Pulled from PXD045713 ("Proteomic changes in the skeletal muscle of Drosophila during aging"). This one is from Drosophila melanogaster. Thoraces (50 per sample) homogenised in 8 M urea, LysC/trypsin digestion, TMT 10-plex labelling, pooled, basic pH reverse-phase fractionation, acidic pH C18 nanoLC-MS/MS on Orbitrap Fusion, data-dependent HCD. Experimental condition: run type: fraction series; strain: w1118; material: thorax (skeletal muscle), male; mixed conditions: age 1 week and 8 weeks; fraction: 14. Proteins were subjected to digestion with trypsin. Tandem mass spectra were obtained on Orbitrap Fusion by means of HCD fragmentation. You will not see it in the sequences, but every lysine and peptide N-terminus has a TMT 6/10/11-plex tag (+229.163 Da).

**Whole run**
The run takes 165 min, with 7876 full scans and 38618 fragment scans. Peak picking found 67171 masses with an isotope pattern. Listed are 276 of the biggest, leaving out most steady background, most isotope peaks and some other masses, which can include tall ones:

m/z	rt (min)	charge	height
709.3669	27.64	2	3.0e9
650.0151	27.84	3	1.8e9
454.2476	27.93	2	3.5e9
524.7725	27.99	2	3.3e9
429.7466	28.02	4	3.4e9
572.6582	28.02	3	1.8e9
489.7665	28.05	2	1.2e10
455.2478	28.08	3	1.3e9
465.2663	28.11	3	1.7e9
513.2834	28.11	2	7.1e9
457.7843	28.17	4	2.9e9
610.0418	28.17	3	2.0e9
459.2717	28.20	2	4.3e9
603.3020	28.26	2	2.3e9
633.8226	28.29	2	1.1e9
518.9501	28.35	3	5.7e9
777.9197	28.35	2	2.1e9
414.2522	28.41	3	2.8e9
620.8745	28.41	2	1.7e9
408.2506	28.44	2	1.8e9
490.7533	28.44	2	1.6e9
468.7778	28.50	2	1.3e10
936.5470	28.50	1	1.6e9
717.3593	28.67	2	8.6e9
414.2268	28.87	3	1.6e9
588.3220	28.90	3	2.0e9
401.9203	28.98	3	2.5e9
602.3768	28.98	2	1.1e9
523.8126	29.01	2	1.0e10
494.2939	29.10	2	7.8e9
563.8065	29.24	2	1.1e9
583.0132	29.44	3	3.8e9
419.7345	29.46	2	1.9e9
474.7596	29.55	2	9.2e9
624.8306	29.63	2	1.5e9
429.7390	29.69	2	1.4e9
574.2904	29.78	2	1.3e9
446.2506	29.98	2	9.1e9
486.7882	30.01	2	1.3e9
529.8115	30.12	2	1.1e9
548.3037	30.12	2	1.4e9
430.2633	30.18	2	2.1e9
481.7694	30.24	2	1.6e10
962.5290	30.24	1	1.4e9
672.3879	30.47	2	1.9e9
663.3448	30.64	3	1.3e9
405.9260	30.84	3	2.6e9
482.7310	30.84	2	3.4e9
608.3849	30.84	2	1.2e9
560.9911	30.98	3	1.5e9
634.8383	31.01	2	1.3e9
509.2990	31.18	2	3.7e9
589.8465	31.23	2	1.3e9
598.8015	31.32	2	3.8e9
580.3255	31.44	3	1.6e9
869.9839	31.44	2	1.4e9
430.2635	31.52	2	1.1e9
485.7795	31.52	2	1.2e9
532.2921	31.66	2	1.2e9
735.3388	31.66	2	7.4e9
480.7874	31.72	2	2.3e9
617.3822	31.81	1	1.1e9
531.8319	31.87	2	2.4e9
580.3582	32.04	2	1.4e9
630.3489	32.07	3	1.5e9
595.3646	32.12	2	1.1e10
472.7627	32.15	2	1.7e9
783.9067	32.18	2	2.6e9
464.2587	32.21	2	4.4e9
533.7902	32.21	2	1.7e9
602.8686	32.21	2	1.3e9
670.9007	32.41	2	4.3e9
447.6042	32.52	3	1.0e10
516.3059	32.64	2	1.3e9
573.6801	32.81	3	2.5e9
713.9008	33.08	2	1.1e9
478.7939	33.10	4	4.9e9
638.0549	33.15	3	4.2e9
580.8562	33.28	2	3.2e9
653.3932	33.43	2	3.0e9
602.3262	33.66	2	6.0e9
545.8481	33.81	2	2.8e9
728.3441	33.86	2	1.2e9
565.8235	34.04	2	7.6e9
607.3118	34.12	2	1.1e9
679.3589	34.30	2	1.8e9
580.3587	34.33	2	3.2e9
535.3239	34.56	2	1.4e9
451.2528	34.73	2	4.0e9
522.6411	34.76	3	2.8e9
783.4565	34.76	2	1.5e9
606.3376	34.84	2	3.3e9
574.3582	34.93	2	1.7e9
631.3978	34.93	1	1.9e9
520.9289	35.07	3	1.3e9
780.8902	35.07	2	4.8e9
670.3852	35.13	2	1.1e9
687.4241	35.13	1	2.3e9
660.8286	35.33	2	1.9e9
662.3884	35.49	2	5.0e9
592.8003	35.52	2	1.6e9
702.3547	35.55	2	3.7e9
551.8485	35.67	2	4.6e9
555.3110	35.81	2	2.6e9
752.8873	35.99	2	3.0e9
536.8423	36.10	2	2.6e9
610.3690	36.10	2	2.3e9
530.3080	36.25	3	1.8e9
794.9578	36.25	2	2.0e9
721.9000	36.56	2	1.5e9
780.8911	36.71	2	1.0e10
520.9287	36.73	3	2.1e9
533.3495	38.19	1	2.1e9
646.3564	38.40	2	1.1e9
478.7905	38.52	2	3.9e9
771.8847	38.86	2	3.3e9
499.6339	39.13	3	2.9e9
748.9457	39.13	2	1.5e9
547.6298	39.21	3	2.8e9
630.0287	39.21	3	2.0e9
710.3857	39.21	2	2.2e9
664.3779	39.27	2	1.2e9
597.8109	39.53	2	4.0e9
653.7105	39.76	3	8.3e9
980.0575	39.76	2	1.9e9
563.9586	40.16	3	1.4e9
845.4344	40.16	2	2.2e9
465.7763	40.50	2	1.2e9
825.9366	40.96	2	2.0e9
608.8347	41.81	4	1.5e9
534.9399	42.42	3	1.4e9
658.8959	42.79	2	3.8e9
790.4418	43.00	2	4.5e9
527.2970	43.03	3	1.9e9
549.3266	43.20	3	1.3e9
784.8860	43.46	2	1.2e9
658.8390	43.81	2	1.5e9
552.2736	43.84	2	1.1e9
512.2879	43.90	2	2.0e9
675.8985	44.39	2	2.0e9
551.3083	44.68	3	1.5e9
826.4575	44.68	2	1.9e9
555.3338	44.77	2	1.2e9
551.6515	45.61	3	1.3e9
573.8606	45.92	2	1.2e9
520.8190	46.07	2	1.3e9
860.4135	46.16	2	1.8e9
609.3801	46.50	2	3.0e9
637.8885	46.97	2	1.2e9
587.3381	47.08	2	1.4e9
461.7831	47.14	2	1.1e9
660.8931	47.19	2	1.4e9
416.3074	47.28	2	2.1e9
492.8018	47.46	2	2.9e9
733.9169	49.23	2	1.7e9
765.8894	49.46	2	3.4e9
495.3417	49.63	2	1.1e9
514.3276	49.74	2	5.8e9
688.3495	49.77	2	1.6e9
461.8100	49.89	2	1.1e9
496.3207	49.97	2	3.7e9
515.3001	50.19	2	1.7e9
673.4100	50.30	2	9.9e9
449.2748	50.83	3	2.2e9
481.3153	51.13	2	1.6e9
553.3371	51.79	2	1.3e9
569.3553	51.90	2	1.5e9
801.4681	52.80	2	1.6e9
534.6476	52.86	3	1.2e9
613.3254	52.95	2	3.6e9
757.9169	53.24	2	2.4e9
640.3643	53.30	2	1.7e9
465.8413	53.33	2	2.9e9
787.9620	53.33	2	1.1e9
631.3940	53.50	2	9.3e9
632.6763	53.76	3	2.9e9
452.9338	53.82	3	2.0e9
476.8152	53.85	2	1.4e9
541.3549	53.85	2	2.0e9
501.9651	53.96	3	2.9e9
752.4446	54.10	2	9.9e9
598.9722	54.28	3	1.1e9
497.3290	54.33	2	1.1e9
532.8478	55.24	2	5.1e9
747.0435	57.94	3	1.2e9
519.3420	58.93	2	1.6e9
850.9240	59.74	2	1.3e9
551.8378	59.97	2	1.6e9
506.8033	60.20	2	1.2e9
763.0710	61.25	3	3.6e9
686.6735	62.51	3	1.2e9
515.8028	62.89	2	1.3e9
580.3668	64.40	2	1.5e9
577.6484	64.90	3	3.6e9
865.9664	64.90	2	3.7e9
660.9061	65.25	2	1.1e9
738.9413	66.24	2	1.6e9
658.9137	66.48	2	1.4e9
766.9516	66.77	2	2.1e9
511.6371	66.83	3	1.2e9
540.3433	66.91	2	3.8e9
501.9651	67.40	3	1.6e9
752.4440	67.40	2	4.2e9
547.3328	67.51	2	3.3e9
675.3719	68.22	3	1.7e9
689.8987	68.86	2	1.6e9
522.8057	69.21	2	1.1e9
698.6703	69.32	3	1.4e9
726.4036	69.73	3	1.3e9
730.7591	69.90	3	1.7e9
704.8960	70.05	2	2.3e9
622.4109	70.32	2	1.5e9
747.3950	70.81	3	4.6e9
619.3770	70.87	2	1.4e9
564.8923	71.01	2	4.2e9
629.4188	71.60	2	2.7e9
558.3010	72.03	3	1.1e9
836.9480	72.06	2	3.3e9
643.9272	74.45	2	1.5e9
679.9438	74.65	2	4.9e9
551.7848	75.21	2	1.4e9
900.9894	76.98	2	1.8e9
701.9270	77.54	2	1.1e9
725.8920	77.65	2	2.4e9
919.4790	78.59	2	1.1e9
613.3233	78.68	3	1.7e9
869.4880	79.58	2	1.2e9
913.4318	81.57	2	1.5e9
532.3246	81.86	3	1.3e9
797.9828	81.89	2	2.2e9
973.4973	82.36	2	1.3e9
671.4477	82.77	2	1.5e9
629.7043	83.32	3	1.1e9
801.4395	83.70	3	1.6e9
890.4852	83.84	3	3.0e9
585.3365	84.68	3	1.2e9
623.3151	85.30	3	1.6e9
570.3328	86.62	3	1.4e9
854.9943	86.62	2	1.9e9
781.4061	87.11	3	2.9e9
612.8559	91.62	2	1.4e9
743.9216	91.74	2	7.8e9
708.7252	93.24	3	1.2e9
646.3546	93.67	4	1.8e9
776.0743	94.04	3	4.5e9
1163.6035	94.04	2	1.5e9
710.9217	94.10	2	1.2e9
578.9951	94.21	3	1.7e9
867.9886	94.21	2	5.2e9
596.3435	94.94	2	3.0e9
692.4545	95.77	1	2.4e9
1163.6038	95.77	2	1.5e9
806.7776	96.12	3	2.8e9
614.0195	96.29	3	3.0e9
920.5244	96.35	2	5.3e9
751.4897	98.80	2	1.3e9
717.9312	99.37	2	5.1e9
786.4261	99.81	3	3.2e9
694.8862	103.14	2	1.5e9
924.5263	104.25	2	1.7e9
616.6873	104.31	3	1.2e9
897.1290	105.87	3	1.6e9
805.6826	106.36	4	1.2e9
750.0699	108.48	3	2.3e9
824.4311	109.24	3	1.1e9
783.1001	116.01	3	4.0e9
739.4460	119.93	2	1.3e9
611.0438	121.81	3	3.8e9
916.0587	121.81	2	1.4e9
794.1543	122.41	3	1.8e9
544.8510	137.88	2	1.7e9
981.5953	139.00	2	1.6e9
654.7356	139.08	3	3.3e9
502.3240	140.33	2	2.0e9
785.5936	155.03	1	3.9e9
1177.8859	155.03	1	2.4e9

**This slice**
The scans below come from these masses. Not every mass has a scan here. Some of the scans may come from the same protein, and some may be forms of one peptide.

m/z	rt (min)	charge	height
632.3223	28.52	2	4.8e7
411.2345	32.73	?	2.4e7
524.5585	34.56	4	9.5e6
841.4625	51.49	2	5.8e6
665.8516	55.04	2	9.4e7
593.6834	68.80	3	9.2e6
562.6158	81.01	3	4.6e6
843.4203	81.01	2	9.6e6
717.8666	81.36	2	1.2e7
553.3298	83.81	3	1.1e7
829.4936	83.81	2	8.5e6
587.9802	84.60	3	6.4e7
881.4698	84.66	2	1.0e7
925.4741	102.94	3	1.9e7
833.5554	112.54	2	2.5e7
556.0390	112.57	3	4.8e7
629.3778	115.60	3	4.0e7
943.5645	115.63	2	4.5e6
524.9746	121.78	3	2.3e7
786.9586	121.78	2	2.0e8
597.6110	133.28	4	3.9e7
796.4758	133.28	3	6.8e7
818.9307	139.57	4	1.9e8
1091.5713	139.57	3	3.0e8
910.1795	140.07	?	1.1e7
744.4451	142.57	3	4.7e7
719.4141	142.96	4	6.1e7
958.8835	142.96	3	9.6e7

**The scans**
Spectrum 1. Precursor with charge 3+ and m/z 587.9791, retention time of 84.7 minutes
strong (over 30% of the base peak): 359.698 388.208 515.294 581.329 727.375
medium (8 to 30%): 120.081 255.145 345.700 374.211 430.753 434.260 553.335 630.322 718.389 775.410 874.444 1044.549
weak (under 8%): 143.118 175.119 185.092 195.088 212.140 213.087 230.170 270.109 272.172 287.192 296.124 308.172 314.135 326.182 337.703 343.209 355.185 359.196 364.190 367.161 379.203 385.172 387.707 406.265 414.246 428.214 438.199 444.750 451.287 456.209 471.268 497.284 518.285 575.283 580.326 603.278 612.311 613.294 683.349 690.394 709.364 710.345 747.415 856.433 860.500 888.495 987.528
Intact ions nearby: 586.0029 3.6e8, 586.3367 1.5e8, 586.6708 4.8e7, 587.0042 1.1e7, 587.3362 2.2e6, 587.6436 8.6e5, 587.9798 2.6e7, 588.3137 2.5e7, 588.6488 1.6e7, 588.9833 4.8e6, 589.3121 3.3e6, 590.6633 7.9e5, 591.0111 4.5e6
Annotation: 120.081 = immonium F, 175.119 = y1, 185.092 = int. PD-CO, 195.088 = int. HG, 213.087 = int. PD, 230.170 = tag ion, 255.145 = y2-NH3, 272.172 = y2, 287.192 = b1, 296.124 = int. PDT-H2O, 308.172 = int. HGI, 314.135 = int. PDT, 326.182 = y3-NH3, 343.209 = y3, 355.185 = y7-H2O++, 359.698 = b4++, 364.190 = y7++, 379.203 = b5-H2O++, 385.172 = int. PDTA, 388.208 = b5++, 406.265 = a2, 414.246 = y4, 434.260 = b2, 444.750 = b6++, 456.209 = int. PDTAA, 497.284 = y5-H2O, 515.294 = y5, 518.285 = b7++, 553.335 = a3, 581.329 = b3, 612.311 = y6-H2O, 613.294 = y6-NH3, 630.322 = y6, 690.394 = a4, 709.364 = y7-H2O, 710.345 = y7-NH3, 718.389 = b4, 727.375 = y7, 747.415 = a5, 775.410 = b5, 856.433 = y8-H2O, 860.500 = a6, 874.444 = y8, 888.495 = b6, 987.528 = y9, 1044.549 = y10
Candidate peptides: {"GFFHGIFPDTAAPR": "near certain"}
Protein: Tyrosine--tRNA ligase, mitochondrial (TyrRS-m, Q9W107)

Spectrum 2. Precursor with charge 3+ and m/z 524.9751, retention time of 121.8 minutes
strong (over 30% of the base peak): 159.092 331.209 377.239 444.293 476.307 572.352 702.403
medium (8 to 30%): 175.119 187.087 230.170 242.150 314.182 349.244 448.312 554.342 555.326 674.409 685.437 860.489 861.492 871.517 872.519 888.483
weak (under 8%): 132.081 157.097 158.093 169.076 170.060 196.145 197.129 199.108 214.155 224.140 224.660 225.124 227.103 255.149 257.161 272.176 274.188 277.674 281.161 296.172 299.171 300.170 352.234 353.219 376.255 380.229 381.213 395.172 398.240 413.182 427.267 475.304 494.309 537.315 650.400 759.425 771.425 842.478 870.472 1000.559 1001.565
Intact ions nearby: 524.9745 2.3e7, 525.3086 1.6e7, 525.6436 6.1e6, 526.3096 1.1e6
Annotation: 157.097 = int. GV, 158.093 = y1-NH3, 159.092 = immonium W, 175.119 = y1, 197.129 = int. VP, 199.108 = int. PE-CO, 214.155 = int. IQ-CO, 227.103 = int. PE, 230.170 = tag ion, 242.150 = int. IQ, 257.161 = y2-NH3, 272.176 = int. WI-CO, 274.188 = y2, 299.171 = int. QLG, 300.170 = int. WI, 314.182 = y3-NH3, 331.209 = y3, 349.244 = a1, 377.239 = b1, 395.172 = int. PEW-H2O, 398.240 = int. QLGV, 413.182 = int. PEW, 427.267 = y4-NH3, 444.293 = y4, 448.312 = a2, 476.307 = b2, 555.326 = y5-NH3, 572.352 = y5, 674.409 = a4, 685.437 = y6, 702.403 = b4, 860.489 = a5, 861.492 = a5 isotope, 870.472 = b5-H2O, 871.517 = y7, 872.519 = y7 isotope, 888.483 = b5, 1000.559 = y8, 1001.565 = b6
Candidate peptides: {"FVPEWIQLGVR": "near certain"}
Protein: Betaine-homocysteine S-methyltransferase (Bhmt, Q9VJ31)

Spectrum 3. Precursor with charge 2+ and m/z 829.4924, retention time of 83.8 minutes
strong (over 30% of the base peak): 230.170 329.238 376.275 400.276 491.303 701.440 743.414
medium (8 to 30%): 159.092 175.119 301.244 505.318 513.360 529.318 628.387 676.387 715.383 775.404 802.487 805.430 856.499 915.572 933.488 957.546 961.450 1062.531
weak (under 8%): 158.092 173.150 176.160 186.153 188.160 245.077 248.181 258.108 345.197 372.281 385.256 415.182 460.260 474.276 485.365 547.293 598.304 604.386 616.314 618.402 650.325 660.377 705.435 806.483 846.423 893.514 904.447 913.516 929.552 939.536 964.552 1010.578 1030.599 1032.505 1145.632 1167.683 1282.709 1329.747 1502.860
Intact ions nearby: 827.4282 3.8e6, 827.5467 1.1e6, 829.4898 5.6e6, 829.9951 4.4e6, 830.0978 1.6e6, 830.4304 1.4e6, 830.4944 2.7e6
Annotation: 230.170 = tag ion, 301.244 = a1, 329.238 = b1, 372.281 = a2, 376.275 = y1, 400.276 = b2, 415.182 = int. AIDD, 474.276 = y2-NH3, 485.365 = a3, 491.303 = y2, 513.360 = b3, 604.386 = y3, 628.387 = b4, 701.440 = y4, 743.414 = b5, 802.487 = y5, 856.499 = b6, 915.572 = y6, 929.552 = a7, 939.536 = b7-H2O, 957.546 = b7, 1030.599 = y7, 1145.632 = y8, 1167.683 = b9, 1282.709 = b10, 1329.747 = y10
Candidate peptides: {"VAIDDITPIDK": "near certain"}
Protein: GH15296p (Scp1, Q8MSI2)

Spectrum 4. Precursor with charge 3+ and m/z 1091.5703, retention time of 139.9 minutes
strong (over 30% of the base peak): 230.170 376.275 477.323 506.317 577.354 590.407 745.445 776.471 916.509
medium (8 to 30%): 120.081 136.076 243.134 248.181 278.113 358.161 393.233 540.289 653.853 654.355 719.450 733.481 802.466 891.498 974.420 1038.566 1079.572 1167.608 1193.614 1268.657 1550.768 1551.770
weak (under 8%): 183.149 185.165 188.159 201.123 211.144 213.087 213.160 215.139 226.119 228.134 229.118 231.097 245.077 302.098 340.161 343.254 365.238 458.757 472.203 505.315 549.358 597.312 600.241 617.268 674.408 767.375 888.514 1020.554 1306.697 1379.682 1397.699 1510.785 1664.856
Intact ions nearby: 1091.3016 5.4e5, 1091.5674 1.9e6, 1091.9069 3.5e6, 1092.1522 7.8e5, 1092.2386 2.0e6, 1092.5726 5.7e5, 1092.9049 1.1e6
Annotation: 120.081 = immonium F, 136.076 = immonium Y, 185.165 = int. IV-CO, 201.123 = int. DI-CO, 213.087 = int. ET-H2O, 213.160 = int. IV, 215.139 = int. IT, 226.119 = int. PAG, 228.134 = int. NL, 229.118 = int. DI, 230.170 = tag ion, 231.097 = int. ET, 243.134 = int. LE, 245.077 = int. ED, 278.113 = int. NY, 302.098 = int. DGE, 340.161 = int. PAGN, 358.161 = int. LED, 365.238 = a1, 376.275 = y1, 393.233 = b1, 472.203 = int. NLED, 477.323 = y2, 506.317 = b2, 549.358 = a3, 577.354 = b3, 590.407 = y3, 617.268 = int. PAGNYN, 674.408 = b4, 719.450 = y4, 745.445 = b5, 776.471 = y5, 802.466 = b6, 888.514 = a7, 891.498 = y6, 916.509 = b7, 1020.554 = y7-H2O, 1038.566 = y7, 1079.572 = b8, 1167.608 = y8, 1193.614 = b9, 1268.657 = y9, 1306.697 = b10, 1379.682 = y10-H2O, 1397.699 = y10, 1510.785 = y11, 1550.768 = b12, 1551.770 = b12 isotope
Candidate peptides: {"YIAPAGNYNLEDIVLETEFDGEITK": "near certain"}
Protein: V-type proton ATPase catalytic subunit A isoform 1 (Vha68-1, P48602)

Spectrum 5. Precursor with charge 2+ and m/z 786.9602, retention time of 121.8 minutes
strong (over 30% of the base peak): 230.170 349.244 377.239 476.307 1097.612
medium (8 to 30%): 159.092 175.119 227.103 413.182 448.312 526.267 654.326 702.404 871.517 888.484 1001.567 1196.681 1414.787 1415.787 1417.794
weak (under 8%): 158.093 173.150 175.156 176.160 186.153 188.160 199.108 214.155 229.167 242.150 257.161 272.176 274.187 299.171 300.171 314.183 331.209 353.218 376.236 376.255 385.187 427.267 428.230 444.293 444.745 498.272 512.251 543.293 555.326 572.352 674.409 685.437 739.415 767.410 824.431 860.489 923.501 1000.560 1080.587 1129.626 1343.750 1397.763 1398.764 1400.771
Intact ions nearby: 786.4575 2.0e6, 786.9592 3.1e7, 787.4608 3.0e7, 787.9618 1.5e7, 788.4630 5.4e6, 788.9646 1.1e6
Same neutral mass as scan 2, in a different charge state and at about the same time. Recurring here: scan 2's y1, y2, y3, y4, y5, y6, y7 and y8.
Annotation: 158.093 = y1-NH3, 159.092 = immonium W, 175.119 = y1, 199.108 = int. PE-CO, 214.155 = int. IQ-CO, 227.103 = int. PE, 230.170 = tag ion, 242.150 = int. IQ, 257.161 = y2-NH3, 272.176 = int. WI-CO, 274.187 = y2, 299.171 = int. QLG, 300.171 = int. WI, 314.183 = y3-NH3, 331.209 = y3, 349.244 = a1, 377.239 = b1, 413.182 = int. PEW, 427.267 = y4-NH3, 428.230 = int. WIQ, 444.293 = y4, 448.312 = a2, 476.307 = b2, 512.251 = int. VPEW, 526.267 = int. PEWI, 555.326 = y5-NH3, 572.352 = y5, 654.326 = int. PEWIQ, 674.409 = a4, 685.437 = y6, 702.404 = b4, 767.410 = int. PEWIQL, 860.489 = a5, 871.517 = y7, 888.484 = b5, 1000.560 = y8, 1001.567 = b6, 1080.587 = y9-NH3, 1097.612 = y9, 1129.626 = b7, 1196.681 = y10
Candidate peptides: {"FVPEWIQLGVR": "near certain"}
Protein: Betaine-homocysteine S-methyltransferase (Bhmt, Q9VJ31)

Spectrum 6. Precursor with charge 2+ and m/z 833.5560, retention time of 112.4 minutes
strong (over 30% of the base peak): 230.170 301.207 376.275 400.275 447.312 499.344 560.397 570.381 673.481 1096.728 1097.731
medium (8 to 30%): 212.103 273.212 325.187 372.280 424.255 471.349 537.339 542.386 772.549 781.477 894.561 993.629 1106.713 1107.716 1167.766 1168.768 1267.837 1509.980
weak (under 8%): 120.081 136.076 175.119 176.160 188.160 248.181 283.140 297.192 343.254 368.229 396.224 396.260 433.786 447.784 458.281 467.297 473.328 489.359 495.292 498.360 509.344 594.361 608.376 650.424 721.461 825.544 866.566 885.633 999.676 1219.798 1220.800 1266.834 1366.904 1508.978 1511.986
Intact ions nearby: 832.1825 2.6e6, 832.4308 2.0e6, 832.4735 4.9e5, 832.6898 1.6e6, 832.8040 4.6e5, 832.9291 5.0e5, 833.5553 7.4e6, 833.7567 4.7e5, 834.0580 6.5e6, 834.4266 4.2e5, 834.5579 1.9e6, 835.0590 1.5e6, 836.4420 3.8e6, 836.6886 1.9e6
Annotation: 212.103 = int. PN, 230.170 = tag ion, 273.212 = a1, 283.140 = int. APN, 301.207 = b1, 325.187 = int. PNI, 372.280 = a2, 376.275 = y1, 396.224 = int. APNI, 400.275 = b2, 424.255 = int. PNIV, 447.312 = y2, 471.349 = a3, 499.344 = b3, 537.339 = int. PNIVL, 542.386 = y3-H2O, 560.397 = y3, 570.381 = b4, 650.424 = int. PNIVLI, 673.481 = y4, 772.549 = y5, 781.477 = b6, 866.566 = a7, 885.633 = y6, 894.561 = b7, 993.629 = b8, 999.676 = y7, 1096.728 = y8, 1097.731 = y8 isotope, 1106.713 = b9, 1107.716 = b9 isotope, 1167.766 = y9, 1168.768 = y9 isotope, 1219.798 = b10, 1220.800 = b10 isotope, 1266.834 = y10, 1267.837 = y10 isotope
Candidate peptides: {"AVVAPNIVLIAK": "near certain"}
Protein: glutaminase (Gls, A1Z944)

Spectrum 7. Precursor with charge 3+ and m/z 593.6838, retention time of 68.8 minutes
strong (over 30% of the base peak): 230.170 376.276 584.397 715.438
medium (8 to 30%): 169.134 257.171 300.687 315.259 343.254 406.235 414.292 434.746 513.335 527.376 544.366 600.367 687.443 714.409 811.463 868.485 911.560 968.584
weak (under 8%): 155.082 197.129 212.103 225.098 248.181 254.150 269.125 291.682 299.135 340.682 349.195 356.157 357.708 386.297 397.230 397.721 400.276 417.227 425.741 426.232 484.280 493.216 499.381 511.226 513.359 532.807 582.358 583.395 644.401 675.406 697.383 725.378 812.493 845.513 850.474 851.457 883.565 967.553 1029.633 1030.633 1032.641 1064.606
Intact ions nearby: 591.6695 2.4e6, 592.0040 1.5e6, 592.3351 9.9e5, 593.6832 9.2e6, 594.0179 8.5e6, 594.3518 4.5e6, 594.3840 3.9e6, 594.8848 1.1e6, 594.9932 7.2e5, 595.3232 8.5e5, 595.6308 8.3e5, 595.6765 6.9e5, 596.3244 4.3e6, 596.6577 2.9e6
Annotation: 155.082 = int. GP, 169.134 = int. PV-CO, 197.129 = int. PV, 212.103 = int. PN, 225.098 = int. SH, 230.170 = tag ion, 254.150 = int. PVG, 257.171 = y2++, 269.125 = int. GPN, 291.682 = y3-H2O++, 299.135 = int. PNS, 300.687 = y3++, 315.259 = a1, 343.254 = b1, 349.195 = y4-NH3++, 356.157 = int. GPNS, 357.708 = y4++, 376.276 = y1, 386.297 = a2, 397.230 = y5-H2O++, 397.721 = y5-NH3++, 406.235 = y5++, 414.292 = b2, 425.741 = y6-H2O++, 426.232 = y6-NH3++, 434.746 = y6++, 484.280 = y7++, 499.381 = a3, 513.335 = y2, 527.376 = b3, 532.807 = y8++, 582.358 = y3-H2O, 584.397 = b4, 600.367 = y3, 687.443 = a5, 697.383 = y4-NH3, 714.409 = y4, 715.438 = b5, 811.463 = y5, 812.493 = b6, 850.474 = y6-H2O, 851.457 = y6-NH3, 868.485 = y6, 883.565 = a7, 911.560 = b7, 967.553 = y7, 968.584 = b8, 1064.606 = y8
Candidate peptides: {"IALGMPVGPNSHK": "near certain"}
Protein: LD45152p (Sf3b2, Q9VQK7)

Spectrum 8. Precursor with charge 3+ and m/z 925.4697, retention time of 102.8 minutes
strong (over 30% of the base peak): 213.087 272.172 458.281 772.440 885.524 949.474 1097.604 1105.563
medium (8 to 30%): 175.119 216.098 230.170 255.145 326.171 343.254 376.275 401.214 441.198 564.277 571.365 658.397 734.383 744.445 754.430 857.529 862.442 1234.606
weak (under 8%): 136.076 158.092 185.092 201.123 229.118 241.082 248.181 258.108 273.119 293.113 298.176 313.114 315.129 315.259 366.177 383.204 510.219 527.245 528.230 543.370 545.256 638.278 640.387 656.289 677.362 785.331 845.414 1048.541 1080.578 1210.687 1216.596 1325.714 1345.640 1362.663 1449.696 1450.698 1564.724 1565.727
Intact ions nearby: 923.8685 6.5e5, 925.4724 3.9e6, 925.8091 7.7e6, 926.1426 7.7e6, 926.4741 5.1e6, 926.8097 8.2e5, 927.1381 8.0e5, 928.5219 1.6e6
Annotation: 136.076 = immonium Y, 158.092 = y1-NH3, 175.119 = y1, 185.092 = int. PD-CO, 201.123 = int. LS, 213.087 = int. PD, 216.098 = int. SQ, 229.118 = int. DL, 230.170 = tag ion, 255.145 = y2-NH3, 258.108 = int. QE, 272.172 = y2, 273.119 = int. SQG, 293.113 = int. YE, 315.129 = int. QEG, 315.259 = a1, 326.171 = int. LPD, 343.254 = b1, 383.204 = y3-H2O, 401.214 = y3, 441.198 = int. PDID, 458.281 = b2, 528.230 = int. PDIDS, 543.370 = a3, 564.277 = y4, 571.365 = b3, 640.387 = b4-H2O, 656.289 = int. PDIDSQ, 658.397 = b4, 677.362 = y5, 734.383 = y6, 744.445 = a5, 754.430 = b5-H2O, 772.440 = b5, 845.414 = y7-NH3, 857.529 = a6, 862.442 = y7, 885.524 = b6, 949.474 = y8, 1048.541 = y9, 1080.578 = b8-NH3, 1097.604 = b8, 1105.563 = y10, 1210.687 = b9, 1234.606 = y11, 1325.714 = b10, 1345.640 = y12-NH3, 1362.663 = y12, 1449.696 = y13, 1450.698 = y13 isotope, 1564.724 = y14, 1565.727 = y14 isotope
Candidate peptides: {"IDLSNLPDIDSQEGVSQGIYEPR": "near certain"}
Protein: Gamma-glutamylcyclotransferase (Dmel\CG4306, Q9VVP9)

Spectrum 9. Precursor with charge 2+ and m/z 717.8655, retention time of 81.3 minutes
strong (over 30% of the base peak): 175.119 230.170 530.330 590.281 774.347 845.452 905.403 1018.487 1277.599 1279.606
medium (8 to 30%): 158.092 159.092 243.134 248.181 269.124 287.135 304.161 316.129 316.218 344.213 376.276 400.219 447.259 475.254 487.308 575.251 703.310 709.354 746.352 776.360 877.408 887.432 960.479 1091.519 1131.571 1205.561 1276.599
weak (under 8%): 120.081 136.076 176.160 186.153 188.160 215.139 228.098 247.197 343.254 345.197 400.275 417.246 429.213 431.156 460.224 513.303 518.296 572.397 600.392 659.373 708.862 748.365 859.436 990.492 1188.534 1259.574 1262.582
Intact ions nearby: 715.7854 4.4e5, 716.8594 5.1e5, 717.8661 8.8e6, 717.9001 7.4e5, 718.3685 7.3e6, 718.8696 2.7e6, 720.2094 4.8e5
Annotation: 158.092 = y1-NH3, 159.092 = immonium W, 175.119 = y1, 215.139 = int. EL-CO, 230.170 = tag ion, 243.134 = int. EL, 287.135 = y2-NH3, 304.161 = y2, 316.129 = int. WE, 316.218 = a1, 344.213 = b1, 400.219 = y3-NH3, 417.246 = y3, 429.213 = int. WEL, 431.156 = int. DWE, 447.259 = a2, 475.254 = b2, 513.303 = y4-NH3, 530.330 = y4, 590.281 = b3, 659.373 = y5, 708.862 = precursor-H2O++, 709.354 = precursor-NH3++, 748.365 = a4, 776.360 = b4, 845.452 = y6, 877.408 = a5, 905.403 = b5, 960.479 = y7, 990.492 = a6, 1018.487 = b6, 1091.519 = y8, 1131.571 = b7
Candidate peptides: {"NMDWELLER": "near certain"}
Protein: Atypical protein kinase C (aPKC, A1Z9X0)

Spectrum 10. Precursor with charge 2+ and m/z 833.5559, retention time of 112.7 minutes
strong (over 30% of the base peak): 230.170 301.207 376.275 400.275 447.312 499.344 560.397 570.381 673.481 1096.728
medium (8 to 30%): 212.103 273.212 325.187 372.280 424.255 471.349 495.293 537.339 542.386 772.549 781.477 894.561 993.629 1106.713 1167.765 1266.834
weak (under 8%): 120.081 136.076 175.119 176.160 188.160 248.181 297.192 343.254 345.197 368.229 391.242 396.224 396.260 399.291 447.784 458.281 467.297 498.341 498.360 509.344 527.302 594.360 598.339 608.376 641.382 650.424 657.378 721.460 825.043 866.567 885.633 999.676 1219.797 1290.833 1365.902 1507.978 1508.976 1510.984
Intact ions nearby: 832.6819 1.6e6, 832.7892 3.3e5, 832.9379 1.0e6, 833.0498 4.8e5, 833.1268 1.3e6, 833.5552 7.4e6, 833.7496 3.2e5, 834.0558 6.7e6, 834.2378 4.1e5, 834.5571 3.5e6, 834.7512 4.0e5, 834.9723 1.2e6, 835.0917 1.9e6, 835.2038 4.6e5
The same precursor as scan 6 and at about the same time. The peaks in common include that scan's y3, y4, y5, y6, y7, y8, y9 and y10.
Annotation: 212.103 = int. PN, 230.170 = tag ion, 273.212 = a1, 301.207 = b1, 325.187 = int. PNI, 372.280 = a2, 376.275 = y1, 396.224 = int. APNI, 400.275 = b2, 424.255 = int. PNIV, 447.312 = y2, 471.349 = a3, 499.344 = b3, 537.339 = int. PNIVL, 542.386 = y3-H2O, 560.397 = y3, 570.381 = b4, 650.424 = int. PNIVLI, 673.481 = y4, 772.549 = y5, 781.477 = b6, 825.043 = precursor-NH3++, 866.567 = a7, 885.633 = y6, 894.561 = b7, 993.629 = b8, 999.676 = y7, 1096.728 = y8, 1106.713 = b9, 1167.765 = y9, 1219.797 = b10, 1266.834 = y10, 1290.833 = b11, 1365.902 = y11
Candidate peptides: {"AVVAPNIVLIAK": "near certain"}
Protein: glutaminase (Gls, A1Z944)

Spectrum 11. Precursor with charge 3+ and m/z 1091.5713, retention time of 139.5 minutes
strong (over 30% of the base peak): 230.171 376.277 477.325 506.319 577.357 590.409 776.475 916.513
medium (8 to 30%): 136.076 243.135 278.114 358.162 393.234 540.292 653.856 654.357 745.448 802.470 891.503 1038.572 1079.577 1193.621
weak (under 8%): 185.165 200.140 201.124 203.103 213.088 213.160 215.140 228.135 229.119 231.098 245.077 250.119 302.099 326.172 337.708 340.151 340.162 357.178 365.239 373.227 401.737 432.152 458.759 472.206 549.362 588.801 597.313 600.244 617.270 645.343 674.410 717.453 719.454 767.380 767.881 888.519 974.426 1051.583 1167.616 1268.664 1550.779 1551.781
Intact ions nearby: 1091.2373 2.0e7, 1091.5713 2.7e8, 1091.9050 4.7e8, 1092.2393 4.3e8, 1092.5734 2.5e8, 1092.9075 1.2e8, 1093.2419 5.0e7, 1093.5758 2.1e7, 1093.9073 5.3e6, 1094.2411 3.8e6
Same precursor as scan 4 and at about the same time. Recurring here: scan 4's y2, y3, y4, y5, y6, y7, y8 and y9.
Annotation: 136.076 = immonium Y, 185.165 = int. IV-CO, 200.140 = int. NL-CO, 201.124 = int. DI-CO, 203.103 = int. ET-CO, 213.088 = int. ET-H2O, 213.160 = int. IV, 215.140 = int. IT, 228.135 = int. NL, 229.119 = int. DI, 230.171 = tag ion, 231.098 = int. ET, 243.135 = int. LE, 245.077 = int. ED, 250.119 = int. NY-CO, 278.114 = int. NY, 302.099 = int. DGE, 340.151 = int. LED-H2O, 340.162 = int. PAGN, 357.178 = int. NLE, 358.162 = int. LED, 365.239 = a1, 376.277 = y1, 393.234 = b1, 472.206 = int. NLED, 477.325 = y2, 506.319 = b2, 549.362 = a3, 577.357 = b3, 590.409 = y3, 617.270 = int. PAGNYN, 674.410 = b4, 717.453 = a5, 719.454 = y4, 745.448 = b5, 776.475 = y5, 802.470 = b6, 888.519 = a7, 891.503 = y6, 916.513 = b7, 1038.572 = y7, 1051.583 = a8, 1079.577 = b8, 1167.616 = y8, 1193.621 = b9, 1268.664 = y9, 1550.779 = b12, 1551.781 = b12 isotope
Candidate peptides: {"YIAPAGNYNLEDIVLETEFDGEITK": "near certain"}
Protein: V-type proton ATPase catalytic subunit A isoform 1 (Vha68-1, P48602)

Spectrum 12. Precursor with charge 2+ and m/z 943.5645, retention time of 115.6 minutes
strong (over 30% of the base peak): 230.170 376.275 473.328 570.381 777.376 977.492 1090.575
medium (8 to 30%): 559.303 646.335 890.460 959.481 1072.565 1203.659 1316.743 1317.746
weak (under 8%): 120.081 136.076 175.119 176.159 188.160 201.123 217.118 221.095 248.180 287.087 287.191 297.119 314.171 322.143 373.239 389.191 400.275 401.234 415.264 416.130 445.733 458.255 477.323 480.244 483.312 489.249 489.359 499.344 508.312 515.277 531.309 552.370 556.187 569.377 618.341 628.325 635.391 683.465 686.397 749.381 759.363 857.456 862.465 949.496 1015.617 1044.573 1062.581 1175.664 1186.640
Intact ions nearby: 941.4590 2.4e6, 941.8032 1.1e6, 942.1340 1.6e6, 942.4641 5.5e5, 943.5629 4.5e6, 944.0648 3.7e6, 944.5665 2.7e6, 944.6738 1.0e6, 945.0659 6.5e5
Annotation: 201.123 = int. IS, 230.170 = tag ion, 287.191 = b1, 373.239 = a2, 376.275 = y1, 401.234 = b2, 458.255 = b3, 473.328 = y2, 531.309 = a4, 552.370 = y3-H2O, 559.303 = b4, 570.381 = y3, 618.341 = a5, 628.325 = b5-H2O, 646.335 = b5, 683.465 = y4, 749.381 = a6, 759.363 = b6-H2O, 777.376 = b6, 862.465 = a7, 890.460 = b7, 949.496 = a8, 959.481 = b8-H2O, 977.492 = b8, 1062.581 = a9, 1072.565 = b9-H2O, 1090.575 = b9, 1175.664 = a10, 1186.640 = b10-NH3, 1203.659 = b10, 1316.743 = b11, 1317.746 = b11 isotope
Candidate peptides: {"GNGTSMISLIIPPK": "near certain"}
Protein: Eukaryotic peptide chain release factor subunit 1 (eRF1, Q9VPH7)

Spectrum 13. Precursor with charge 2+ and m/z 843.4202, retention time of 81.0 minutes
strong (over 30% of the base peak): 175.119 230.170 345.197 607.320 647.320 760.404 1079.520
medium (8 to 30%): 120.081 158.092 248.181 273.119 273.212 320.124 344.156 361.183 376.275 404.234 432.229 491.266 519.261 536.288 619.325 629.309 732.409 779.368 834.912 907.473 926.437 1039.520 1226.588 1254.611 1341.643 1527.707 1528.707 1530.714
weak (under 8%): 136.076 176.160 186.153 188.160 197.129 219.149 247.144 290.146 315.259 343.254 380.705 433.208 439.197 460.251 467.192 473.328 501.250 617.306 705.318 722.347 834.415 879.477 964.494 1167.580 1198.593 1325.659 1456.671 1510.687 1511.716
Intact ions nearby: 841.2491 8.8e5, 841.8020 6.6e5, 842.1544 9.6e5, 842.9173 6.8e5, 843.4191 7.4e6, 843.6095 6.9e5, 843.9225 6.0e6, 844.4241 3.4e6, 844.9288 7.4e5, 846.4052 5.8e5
Annotation: 120.081 = immonium F, 158.092 = y1-NH3, 175.119 = y1, 219.149 = int. FV-CO, 230.170 = tag ion, 247.144 = int. FV, 273.119 = y2-NH3, 290.146 = y2, 320.124 = int. FGD, 344.156 = y3-NH3, 345.197 = b1, 361.183 = y3, 404.234 = a2, 432.229 = b2, 433.208 = int. IFGD, 460.251 = y4, 467.192 = int. FGDF, 491.266 = a3, 501.250 = b3-H2O, 519.261 = b3, 607.320 = y5, 619.325 = a4, 629.309 = b4-H2O, 647.320 = b4, 705.318 = y6-NH3, 722.347 = y6, 732.409 = a5, 760.404 = b5, 779.368 = y7, 834.415 = precursor-H2O++, 834.912 = precursor-NH3++, 879.477 = a6, 907.473 = b6, 926.437 = y8, 964.494 = b7, 1039.520 = y9, 1079.520 = b8, 1167.580 = y10, 1198.593 = a9, 1226.588 = b9, 1254.611 = y11, 1325.659 = b10, 1341.643 = y12, 1511.716 = b12
Candidate peptides: {"DSSQIFGDFVADR": "near certain"}
Protein: GH05836p (Dmel\CG10139, Q7K5M2)

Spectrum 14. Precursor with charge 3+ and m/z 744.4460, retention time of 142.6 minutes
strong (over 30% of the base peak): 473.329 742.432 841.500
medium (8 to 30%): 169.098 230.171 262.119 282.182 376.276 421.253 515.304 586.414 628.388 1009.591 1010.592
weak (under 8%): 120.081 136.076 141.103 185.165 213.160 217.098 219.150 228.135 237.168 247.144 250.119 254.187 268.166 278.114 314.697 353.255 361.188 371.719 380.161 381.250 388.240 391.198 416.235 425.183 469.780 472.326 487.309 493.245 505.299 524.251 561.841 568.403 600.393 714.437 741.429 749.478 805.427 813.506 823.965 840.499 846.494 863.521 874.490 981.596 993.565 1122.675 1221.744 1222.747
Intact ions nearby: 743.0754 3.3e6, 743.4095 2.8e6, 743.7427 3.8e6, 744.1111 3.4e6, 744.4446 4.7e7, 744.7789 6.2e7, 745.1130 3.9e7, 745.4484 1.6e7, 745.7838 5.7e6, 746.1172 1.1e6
Annotation: 120.081 = immonium F, 136.076 = immonium Y, 141.103 = int. PA-CO, 169.098 = int. PA, 185.165 = int. VI-CO, 213.160 = int. VI, 219.150 = int. VF-CO, 228.135 = int. IN, 230.171 = tag ion, 237.168 = y2++, 247.144 = int. VF, 250.119 = int. NY-CO, 262.119 = int. FN, 268.166 = int. VPA, 278.114 = int. NY, 282.182 = int. PAL, 361.188 = int. VFN, 376.276 = y1, 381.250 = int. VPAL, 388.240 = a2, 391.198 = int. NYL, 416.235 = b2, 425.183 = int. FNY, 473.329 = y2, 487.309 = a3, 515.304 = b3, 524.251 = int. VFNY, 568.403 = y3-H2O, 586.414 = y3, 600.393 = a4, 628.388 = b4, 714.437 = a5, 742.432 = b5, 749.478 = y4, 813.506 = a6, 841.500 = b6, 846.494 = y5-NH3, 863.521 = y5, 981.596 = a8, 993.565 = y6-NH3, 1009.591 = b8, 1010.592 = y6, 1122.675 = b9, 1221.744 = b10, 1222.747 = y8
Candidate peptides: {"GEVINVPALVFNYLPK": "near certain"}
Protein: TEP1-F (Tep4, M9PDR0)

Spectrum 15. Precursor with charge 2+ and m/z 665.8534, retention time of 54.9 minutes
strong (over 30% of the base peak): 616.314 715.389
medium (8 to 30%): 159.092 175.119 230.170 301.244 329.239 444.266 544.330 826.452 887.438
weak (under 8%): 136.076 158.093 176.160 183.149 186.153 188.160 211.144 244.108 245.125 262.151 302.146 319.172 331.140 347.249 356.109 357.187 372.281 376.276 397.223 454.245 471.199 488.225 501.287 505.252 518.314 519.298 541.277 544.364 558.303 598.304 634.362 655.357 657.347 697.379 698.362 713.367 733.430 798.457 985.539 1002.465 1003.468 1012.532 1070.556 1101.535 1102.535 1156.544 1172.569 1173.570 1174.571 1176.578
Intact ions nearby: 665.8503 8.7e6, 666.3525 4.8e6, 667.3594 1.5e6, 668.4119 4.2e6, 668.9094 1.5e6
Annotation: 158.093 = y1-NH3, 159.092 = immonium W, 175.119 = y1, 183.149 = int. PL-CO, 211.144 = int. PL, 230.170 = tag ion, 244.108 = int. WG, 245.125 = y2-NH3, 262.151 = y2, 301.244 = a1, 302.146 = y3-NH3, 319.172 = y3, 329.239 = b1, 331.140 = int. WGS, 397.223 = int. PLW, 444.266 = b2, 454.245 = int. PLWG, 488.225 = y4-NH3, 501.287 = b3, 505.252 = y4, 541.277 = int. PLWGS, 598.304 = b4-H2O, 616.314 = b4, 697.379 = y6-H2O, 698.362 = y6-NH3, 713.367 = b5, 715.389 = y6, 798.457 = a6, 826.452 = b6, 887.438 = y8, 1002.465 = y9, 1003.468 = y9 isotope, 1012.532 = b7
Candidate peptides: {"VDGDPLWGSR": "near certain"}
Protein: Betaine-homocysteine S-methyltransferase (Bhmt, Q9VJ31)

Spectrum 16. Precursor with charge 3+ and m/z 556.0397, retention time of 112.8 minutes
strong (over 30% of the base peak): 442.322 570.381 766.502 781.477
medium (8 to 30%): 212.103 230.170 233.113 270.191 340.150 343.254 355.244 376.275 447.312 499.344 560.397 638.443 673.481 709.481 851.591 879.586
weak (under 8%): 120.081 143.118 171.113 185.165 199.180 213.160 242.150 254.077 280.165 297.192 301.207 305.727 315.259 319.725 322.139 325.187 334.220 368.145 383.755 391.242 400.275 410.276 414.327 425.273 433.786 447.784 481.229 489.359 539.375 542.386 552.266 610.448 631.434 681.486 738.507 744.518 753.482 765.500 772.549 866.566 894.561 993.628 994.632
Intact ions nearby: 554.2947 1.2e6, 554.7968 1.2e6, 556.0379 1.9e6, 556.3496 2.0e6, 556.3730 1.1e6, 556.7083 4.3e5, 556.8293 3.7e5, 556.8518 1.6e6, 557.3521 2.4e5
Same neutral mass as scan 10, at another charge and at about the same time. Shared peaks include that scan's b6, b7, b8, y1, y2, y3, y4 and y5.
Annotation: 230.170 = tag ion, 301.207 = b1, 325.187 = int. PNI, 376.275 = y1, 400.275 = b2, 447.312 = y2, 499.344 = b3, 542.386 = y3-H2O, 560.397 = y3, 570.381 = b4, 673.481 = y4, 753.482 = a6, 772.549 = y5, 781.477 = b6, 866.566 = a7, 894.561 = b7, 993.628 = b8, 994.632 = b8 isotope
Candidate peptides: {"AVVAPNIVLIAK": "near certain"}
Protein: glutaminase (Gls, A1Z944)

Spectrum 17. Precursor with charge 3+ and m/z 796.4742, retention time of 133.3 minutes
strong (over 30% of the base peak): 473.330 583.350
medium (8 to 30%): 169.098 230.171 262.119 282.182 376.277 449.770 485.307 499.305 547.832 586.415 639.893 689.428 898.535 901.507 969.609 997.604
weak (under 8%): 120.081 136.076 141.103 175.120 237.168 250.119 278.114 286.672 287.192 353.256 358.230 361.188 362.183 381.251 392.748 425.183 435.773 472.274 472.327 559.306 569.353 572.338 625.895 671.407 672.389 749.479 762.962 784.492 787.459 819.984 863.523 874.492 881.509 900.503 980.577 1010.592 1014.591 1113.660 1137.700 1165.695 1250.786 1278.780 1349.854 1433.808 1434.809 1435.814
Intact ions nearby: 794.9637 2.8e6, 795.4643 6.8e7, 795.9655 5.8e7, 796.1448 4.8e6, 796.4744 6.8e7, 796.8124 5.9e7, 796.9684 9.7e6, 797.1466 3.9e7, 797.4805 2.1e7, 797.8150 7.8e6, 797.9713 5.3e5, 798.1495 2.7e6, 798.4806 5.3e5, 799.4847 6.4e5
Relative to scan 14, this peptide measures about 156.08 Da heavier. Recurring here: scan 14's y1, y2, y2++, y3, y4, y5 and y6. Shifted by that mass: that scan's b5 to 898.535 (b6 here), b6 to 997.604 (b7 here), b8 to 1165.695 (b9 here), b9 to 1278.780 (b10 here).
Annotation: 120.081 = immonium F, 136.076 = immonium Y, 141.103 = int. PA-CO, 169.098 = int. PA, 230.171 = tag ion, 237.168 = y2++, 250.119 = int. NY-CO, 262.119 = int. FN, 278.114 = int. NY, 282.182 = int. PAL, 286.672 = b3++, 361.188 = int. VFN, 376.277 = y1, 381.251 = int. VPAL, 392.748 = b5++, 425.183 = int. FNY, 449.770 = b6++, 473.330 = y2, 499.305 = b7++, 547.832 = b8++, 572.338 = b3, 583.350 = b9++, 586.415 = y3, 639.893 = b10++, 671.407 = b4, 689.428 = b11++, 749.479 = y4, 762.962 = b12++, 784.492 = b5, 819.984 = b13++, 863.523 = y5, 881.509 = b6-NH3, 898.535 = b6, 901.507 = b14++, 969.609 = a7, 980.577 = b7-NH3, 997.604 = b7, 1010.592 = y6, 1137.700 = a9, 1165.695 = b9, 1250.786 = a10, 1278.780 = b10
Candidate peptides: {"RGEVINVPALVFNYLPK": "very likely"}
Protein: TEP1-F (Tep4, M9PDR0)

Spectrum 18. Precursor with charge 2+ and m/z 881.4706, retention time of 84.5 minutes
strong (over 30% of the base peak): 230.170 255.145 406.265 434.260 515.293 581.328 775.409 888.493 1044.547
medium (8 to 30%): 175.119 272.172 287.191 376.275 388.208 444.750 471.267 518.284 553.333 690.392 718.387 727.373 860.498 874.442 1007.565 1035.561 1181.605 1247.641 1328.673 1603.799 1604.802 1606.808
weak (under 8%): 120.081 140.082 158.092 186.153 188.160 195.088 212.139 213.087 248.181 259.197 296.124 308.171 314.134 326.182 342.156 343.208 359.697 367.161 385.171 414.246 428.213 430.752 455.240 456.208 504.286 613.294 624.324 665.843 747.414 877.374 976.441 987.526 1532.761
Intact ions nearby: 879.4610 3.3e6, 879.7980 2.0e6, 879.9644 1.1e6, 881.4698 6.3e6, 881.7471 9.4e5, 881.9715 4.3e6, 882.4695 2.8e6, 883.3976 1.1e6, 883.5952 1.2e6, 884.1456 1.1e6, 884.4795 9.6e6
Same neutral mass as scan 1, in a different charge state and at about the same time. Recurring here: that scan's y2, y3, y4, y5, y7, y8, y9 and y10.
Annotation: 120.081 = immonium F, 158.092 = y1-NH3, 175.119 = y1, 195.088 = int. HG, 213.087 = int. PD, 230.170 = tag ion, 255.145 = y2-NH3, 259.197 = a1, 272.172 = y2, 287.191 = b1, 296.124 = int. PDT-H2O, 308.171 = int. HGI, 314.134 = int. PDT, 326.182 = y3-NH3, 342.156 = int. FHG, 343.208 = y3, 385.171 = int. PDTA, 406.265 = a2, 414.246 = y4, 434.260 = b2, 455.240 = int. FHGI, 456.208 = int. PDTAA, 515.293 = y5, 518.284 = b7++, 553.333 = a3, 581.328 = b3, 613.294 = y6-NH3, 624.324 = b9++, 665.843 = b10-H2O++, 690.392 = a4, 718.387 = b4, 727.373 = y7, 747.414 = a5, 775.409 = b5, 860.498 = a6, 874.442 = y8, 888.493 = b6, 987.526 = y9, 1007.565 = a7, 1035.561 = b7, 1044.547 = y10, 1181.605 = y11, 1247.641 = b9, 1328.673 = y12
Candidate peptides: {"GFFHGIFPDTAAPR": "near certain"}
Protein: Tyrosine--tRNA ligase, mitochondrial (TyrRS-m, Q9W107)

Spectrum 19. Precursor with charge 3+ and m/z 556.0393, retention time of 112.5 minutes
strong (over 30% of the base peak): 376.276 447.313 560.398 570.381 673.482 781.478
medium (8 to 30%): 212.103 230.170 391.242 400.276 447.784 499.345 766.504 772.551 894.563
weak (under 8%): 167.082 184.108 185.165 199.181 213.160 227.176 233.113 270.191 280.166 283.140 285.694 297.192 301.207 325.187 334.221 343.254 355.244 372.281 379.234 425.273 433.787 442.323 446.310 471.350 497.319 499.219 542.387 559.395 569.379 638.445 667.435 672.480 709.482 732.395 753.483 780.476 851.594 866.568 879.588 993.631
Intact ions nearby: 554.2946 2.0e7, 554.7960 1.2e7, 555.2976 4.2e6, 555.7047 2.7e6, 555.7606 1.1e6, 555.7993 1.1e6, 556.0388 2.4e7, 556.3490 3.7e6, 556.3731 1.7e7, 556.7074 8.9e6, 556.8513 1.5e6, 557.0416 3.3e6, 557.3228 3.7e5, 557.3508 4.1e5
The same neutral mass as scan 10, at another charge and at about the same time. Recurring here: that scan's b6, b7, b8, y1, y2, y3, y4 and y5.
Annotation: 184.108 = int. PN-CO, 185.165 = int. IV-CO, 199.181 = int. LI-CO, 212.103 = int. PN, 213.160 = int. IV, 227.176 = int. LI, 230.170 = tag ion, 283.140 = int. APN, 301.207 = b1, 325.187 = int. PNI, 372.281 = a2, 376.276 = y1, 400.276 = b2, 447.313 = y2, 471.350 = a3, 499.345 = b3, 542.387 = y3-H2O, 560.398 = y3, 570.381 = b4, 667.435 = b5, 673.482 = y4, 753.483 = a6, 772.551 = y5, 781.478 = b6, 866.568 = a7, 894.563 = b7, 993.631 = b8
Candidate peptides: {"AVVAPNIVLIAK": "near certain"}
Protein: glutaminase (Gls, A1Z944)

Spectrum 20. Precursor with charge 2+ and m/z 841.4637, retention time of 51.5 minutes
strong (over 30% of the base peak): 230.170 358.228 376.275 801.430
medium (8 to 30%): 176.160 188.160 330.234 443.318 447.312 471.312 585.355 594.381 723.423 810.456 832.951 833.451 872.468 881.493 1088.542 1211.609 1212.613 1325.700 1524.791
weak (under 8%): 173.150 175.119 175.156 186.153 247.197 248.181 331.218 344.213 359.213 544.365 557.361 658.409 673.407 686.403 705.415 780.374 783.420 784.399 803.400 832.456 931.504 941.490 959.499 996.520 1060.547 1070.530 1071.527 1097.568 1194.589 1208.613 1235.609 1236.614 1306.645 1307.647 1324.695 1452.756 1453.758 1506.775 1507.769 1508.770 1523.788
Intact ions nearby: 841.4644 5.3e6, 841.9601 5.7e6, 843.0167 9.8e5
Annotation: 230.170 = tag ion, 330.234 = a1, 358.228 = b1, 376.275 = y1, 443.318 = a2, 447.312 = y2, 471.312 = b2, 557.361 = a3, 585.355 = b3, 594.381 = y3, 658.409 = a4, 686.403 = b4, 705.415 = y4-H2O, 723.423 = y4, 783.420 = b5-H2O, 784.399 = b5-NH3, 801.430 = b5, 810.456 = y5, 832.456 = precursor-H2O++, 832.951 = precursor-NH3++, 833.451 = precursor-NH3++ isotope, 872.468 = b6, 881.493 = y6, 931.504 = a7, 941.490 = b7-H2O, 959.499 = b7, 996.520 = y7, 1060.547 = a8, 1070.530 = b8-H2O, 1071.527 = b8-H2O isotope, 1088.542 = b8, 1097.568 = y8, 1194.589 = y9-NH3, 1211.609 = y9, 1212.613 = y9 isotope, 1235.609 = b9, 1236.614 = b9 isotope, 1306.645 = b10, 1307.647 = b10 isotope, 1324.695 = y10, 1325.700 = y10 isotope
Candidate peptides: {"QLNTDASEFAK": "near certain"}
Protein: GH05836p (Dmel\CG10139, Q7K5M2)

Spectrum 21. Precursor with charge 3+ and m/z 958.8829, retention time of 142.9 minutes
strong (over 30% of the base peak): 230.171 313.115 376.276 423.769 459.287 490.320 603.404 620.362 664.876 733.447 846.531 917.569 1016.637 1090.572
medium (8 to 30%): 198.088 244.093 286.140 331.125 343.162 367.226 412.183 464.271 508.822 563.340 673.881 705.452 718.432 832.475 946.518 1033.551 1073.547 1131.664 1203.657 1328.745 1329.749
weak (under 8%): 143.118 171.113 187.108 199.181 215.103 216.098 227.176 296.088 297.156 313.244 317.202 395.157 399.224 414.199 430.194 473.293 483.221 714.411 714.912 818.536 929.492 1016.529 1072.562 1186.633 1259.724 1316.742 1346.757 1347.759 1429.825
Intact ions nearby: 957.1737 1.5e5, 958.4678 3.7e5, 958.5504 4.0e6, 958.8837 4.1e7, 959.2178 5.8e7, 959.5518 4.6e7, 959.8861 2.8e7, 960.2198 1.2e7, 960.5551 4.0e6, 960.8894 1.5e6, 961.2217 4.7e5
Annotation: 143.118 = int. GL-CO, 171.113 = int. GL, 187.108 = int. SV, 198.088 = int. QS-H2O, 199.181 = int. LL-CO, 215.103 = int. VD, 216.098 = int. QS, 227.176 = int. LL, 230.171 = tag ion, 244.093 = int. DQ, 286.140 = int. AVD, 313.115 = int. DQS-H2O, 317.202 = b1, 331.125 = int. DQS, 343.162 = int. VDQ, 376.276 = y1, 399.224 = int. LAVD, 414.199 = int. AVDQ, 430.194 = int. VDQS, 464.271 = b2, 473.293 = y2-NH3, 490.320 = y2, 563.340 = b3, 603.404 = y3, 620.362 = b4, 705.452 = a5, 718.432 = y4, 733.447 = b5, 818.536 = a6, 832.475 = y5, 846.531 = b6, 917.569 = b7, 929.492 = y6-NH3, 946.518 = y6, 1016.529 = y7-NH3, 1016.637 = b8, 1033.551 = y7, 1072.562 = y8-H2O, 1073.547 = y8-NH3, 1090.572 = y8, 1131.664 = b9, 1186.633 = y9-NH3, 1203.657 = y9, 1259.724 = b10, 1316.742 = y10, 1328.745 = b11-H2O, 1329.749 = b11-H2O isotope, 1346.757 = b11, 1347.759 = b11 isotope, 1429.825 = y11
Candidate peptides: {"SFVGLLAVDQSVLLLGSNNDLNK": "near certain"}
Protein: TEP1-F (Tep4, M9PDR0)

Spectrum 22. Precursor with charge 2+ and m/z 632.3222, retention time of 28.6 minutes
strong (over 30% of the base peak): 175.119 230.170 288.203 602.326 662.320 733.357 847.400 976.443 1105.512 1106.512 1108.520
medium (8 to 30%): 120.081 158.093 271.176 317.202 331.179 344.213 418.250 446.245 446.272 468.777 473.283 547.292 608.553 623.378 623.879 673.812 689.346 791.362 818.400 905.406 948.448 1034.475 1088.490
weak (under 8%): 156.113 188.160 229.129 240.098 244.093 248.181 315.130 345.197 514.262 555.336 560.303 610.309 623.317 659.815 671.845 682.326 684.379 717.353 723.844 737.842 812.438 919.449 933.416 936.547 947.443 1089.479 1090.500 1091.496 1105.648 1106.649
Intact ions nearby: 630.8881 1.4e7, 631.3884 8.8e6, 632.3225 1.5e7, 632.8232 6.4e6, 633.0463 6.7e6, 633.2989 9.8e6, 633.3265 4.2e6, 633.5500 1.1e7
Annotation: 158.093 = y1-NH3, 175.119 = y1, 229.129 = y2-NH3, 230.170 = tag ion, 317.202 = a1, 345.197 = b1, 418.250 = a2, 446.245 = b2, 473.283 = y4, 547.292 = b3, 623.317 = precursor-H2O++, 717.353 = y6, 791.362 = b5, 818.400 = y7, 905.406 = b6, 919.449 = y8
Candidate peptides: {"DTTEDNLAR": "very likely", "DTTDENLAR": "long shot"}
Protein: YLP motif-containing protein 1 (ZAP3, M9NGY4)

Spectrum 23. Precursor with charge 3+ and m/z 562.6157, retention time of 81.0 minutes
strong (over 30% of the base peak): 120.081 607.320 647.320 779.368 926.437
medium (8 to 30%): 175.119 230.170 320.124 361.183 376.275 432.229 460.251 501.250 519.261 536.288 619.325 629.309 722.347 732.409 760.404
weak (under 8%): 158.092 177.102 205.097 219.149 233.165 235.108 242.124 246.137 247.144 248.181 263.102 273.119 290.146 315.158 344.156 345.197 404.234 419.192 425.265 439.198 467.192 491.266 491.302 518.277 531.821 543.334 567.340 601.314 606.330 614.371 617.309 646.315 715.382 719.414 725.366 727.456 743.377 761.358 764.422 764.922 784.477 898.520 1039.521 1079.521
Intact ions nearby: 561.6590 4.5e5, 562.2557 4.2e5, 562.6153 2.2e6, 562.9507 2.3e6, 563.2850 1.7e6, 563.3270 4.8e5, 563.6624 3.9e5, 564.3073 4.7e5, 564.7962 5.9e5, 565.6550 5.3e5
The same neutral mass as scan 13, in a different charge state and at about the same time. The peaks in common include that scan's y2, y3, y4, y5, y6, y7, y8 and y9.
Annotation: 120.081 = immonium F, 158.092 = y1-NH3, 175.119 = y1, 177.102 = int. FG-CO, 205.097 = int. FG, 219.149 = int. FV-CO, 230.170 = tag ion, 235.108 = int. DF-CO, 247.144 = int. FV, 263.102 = int. DF, 273.119 = y2-NH3, 290.146 = y2, 320.124 = int. FGD, 344.156 = y3-NH3, 345.197 = b1, 361.183 = y3, 404.234 = a2, 419.192 = int. GDFV, 432.229 = b2, 460.251 = y4, 467.192 = int. FGDF, 491.266 = a3, 501.250 = b3-H2O, 519.261 = b3, 607.320 = y5, 619.325 = a4, 629.309 = b4-H2O, 647.320 = b4, 722.347 = y6, 732.409 = a5, 743.377 = b5-NH3, 760.404 = b5, 761.358 = y7-H2O, 779.368 = y7, 926.437 = y8, 1039.521 = y9, 1079.521 = b8
Candidate peptides: {"DSSQIFGDFVADR": "near certain"}
Protein: GH05836p (Dmel\CG10139, Q7K5M2)

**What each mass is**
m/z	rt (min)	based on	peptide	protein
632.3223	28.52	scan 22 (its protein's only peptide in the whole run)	DTTEDNLAR	ZAP3 (rests on one peptide)
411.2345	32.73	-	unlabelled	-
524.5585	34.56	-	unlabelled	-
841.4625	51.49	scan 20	QLNTDASEFAK	GH05836p (Q7K5M2)
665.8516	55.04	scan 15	VDGDPLWGSR	Bhmt
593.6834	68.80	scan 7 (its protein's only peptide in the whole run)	IALGMPVGPNSHK	Sf3b2 (rests on one peptide)
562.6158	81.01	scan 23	DSSQIFGDFVADR	GH05836p (Q7K5M2)
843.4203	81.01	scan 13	DSSQIFGDFVADR	GH05836p (Q7K5M2)
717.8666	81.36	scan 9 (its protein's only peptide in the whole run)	NMDWELLER	aPKC (rests on one peptide)
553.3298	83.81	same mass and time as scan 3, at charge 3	VAIDDITPIDK	Scp1
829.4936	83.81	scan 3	VAIDDITPIDK	Scp1
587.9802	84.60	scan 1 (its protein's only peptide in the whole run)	GFFHGIFPDTAAPR	TyrRS-m (rests on one peptide)
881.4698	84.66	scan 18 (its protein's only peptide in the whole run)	GFFHGIFPDTAAPR	TyrRS-m (rests on one peptide)
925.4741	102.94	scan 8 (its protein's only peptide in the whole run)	IDLSNLPDIDSQEGVSQGIYEPR	Gamma-glutamylcyclotransferase (Q9VVP9) (rests on one peptide)
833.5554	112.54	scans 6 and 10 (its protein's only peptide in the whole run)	AVVAPNIVLIAK	Gls (rests on one peptide)
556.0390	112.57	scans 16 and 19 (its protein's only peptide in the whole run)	AVVAPNIVLIAK	Gls (rests on one peptide)
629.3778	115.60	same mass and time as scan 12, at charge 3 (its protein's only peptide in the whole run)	GNGTSMISLIIPPK	eRF1 (rests on one peptide)
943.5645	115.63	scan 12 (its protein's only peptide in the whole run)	GNGTSMISLIIPPK	eRF1 (rests on one peptide)
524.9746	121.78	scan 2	FVPEWIQLGVR	Bhmt
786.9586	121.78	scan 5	FVPEWIQLGVR	Bhmt
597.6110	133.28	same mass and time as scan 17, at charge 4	RGEVINVPALVFNYLPK	Tep4
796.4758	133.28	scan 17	RGEVINVPALVFNYLPK	Tep4
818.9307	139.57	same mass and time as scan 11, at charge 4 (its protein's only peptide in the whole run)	YIAPAGNYNLEDIVLETEFDGEITK	Vha68-1 (rests on one peptide)
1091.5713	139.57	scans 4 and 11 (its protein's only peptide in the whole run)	YIAPAGNYNLEDIVLETEFDGEITK	Vha68-1 (rests on one peptide)
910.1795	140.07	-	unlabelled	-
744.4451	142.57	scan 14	GEVINVPALVFNYLPK	Tep4
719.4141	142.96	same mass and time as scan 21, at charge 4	SFVGLLAVDQSVLLLGSNNDLNK	Tep4
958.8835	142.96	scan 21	SFVGLLAVDQSVLLLGSNNDLNK	Tep4

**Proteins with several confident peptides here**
- Scans 2, 5 and 15: 2 peptides of Betaine-homocysteine S-methyltransferase (Bhmt, Q9VJ31). These scans cover residues 33-42 and 294-304 of its 331 residues.
- Scans 13, 20 and 23: 2 peptides of GH05836p (Dmel\CG10139, Q7K5M2). These scans cover residues 179-191 and 194-204 of its 224 residues.
- Scans 14, 17 and 21: 3 peptides of TEP1-F (Tep4, M9PDR0). These scans cover residues 640-662 and 835-851 of its 1498 residues.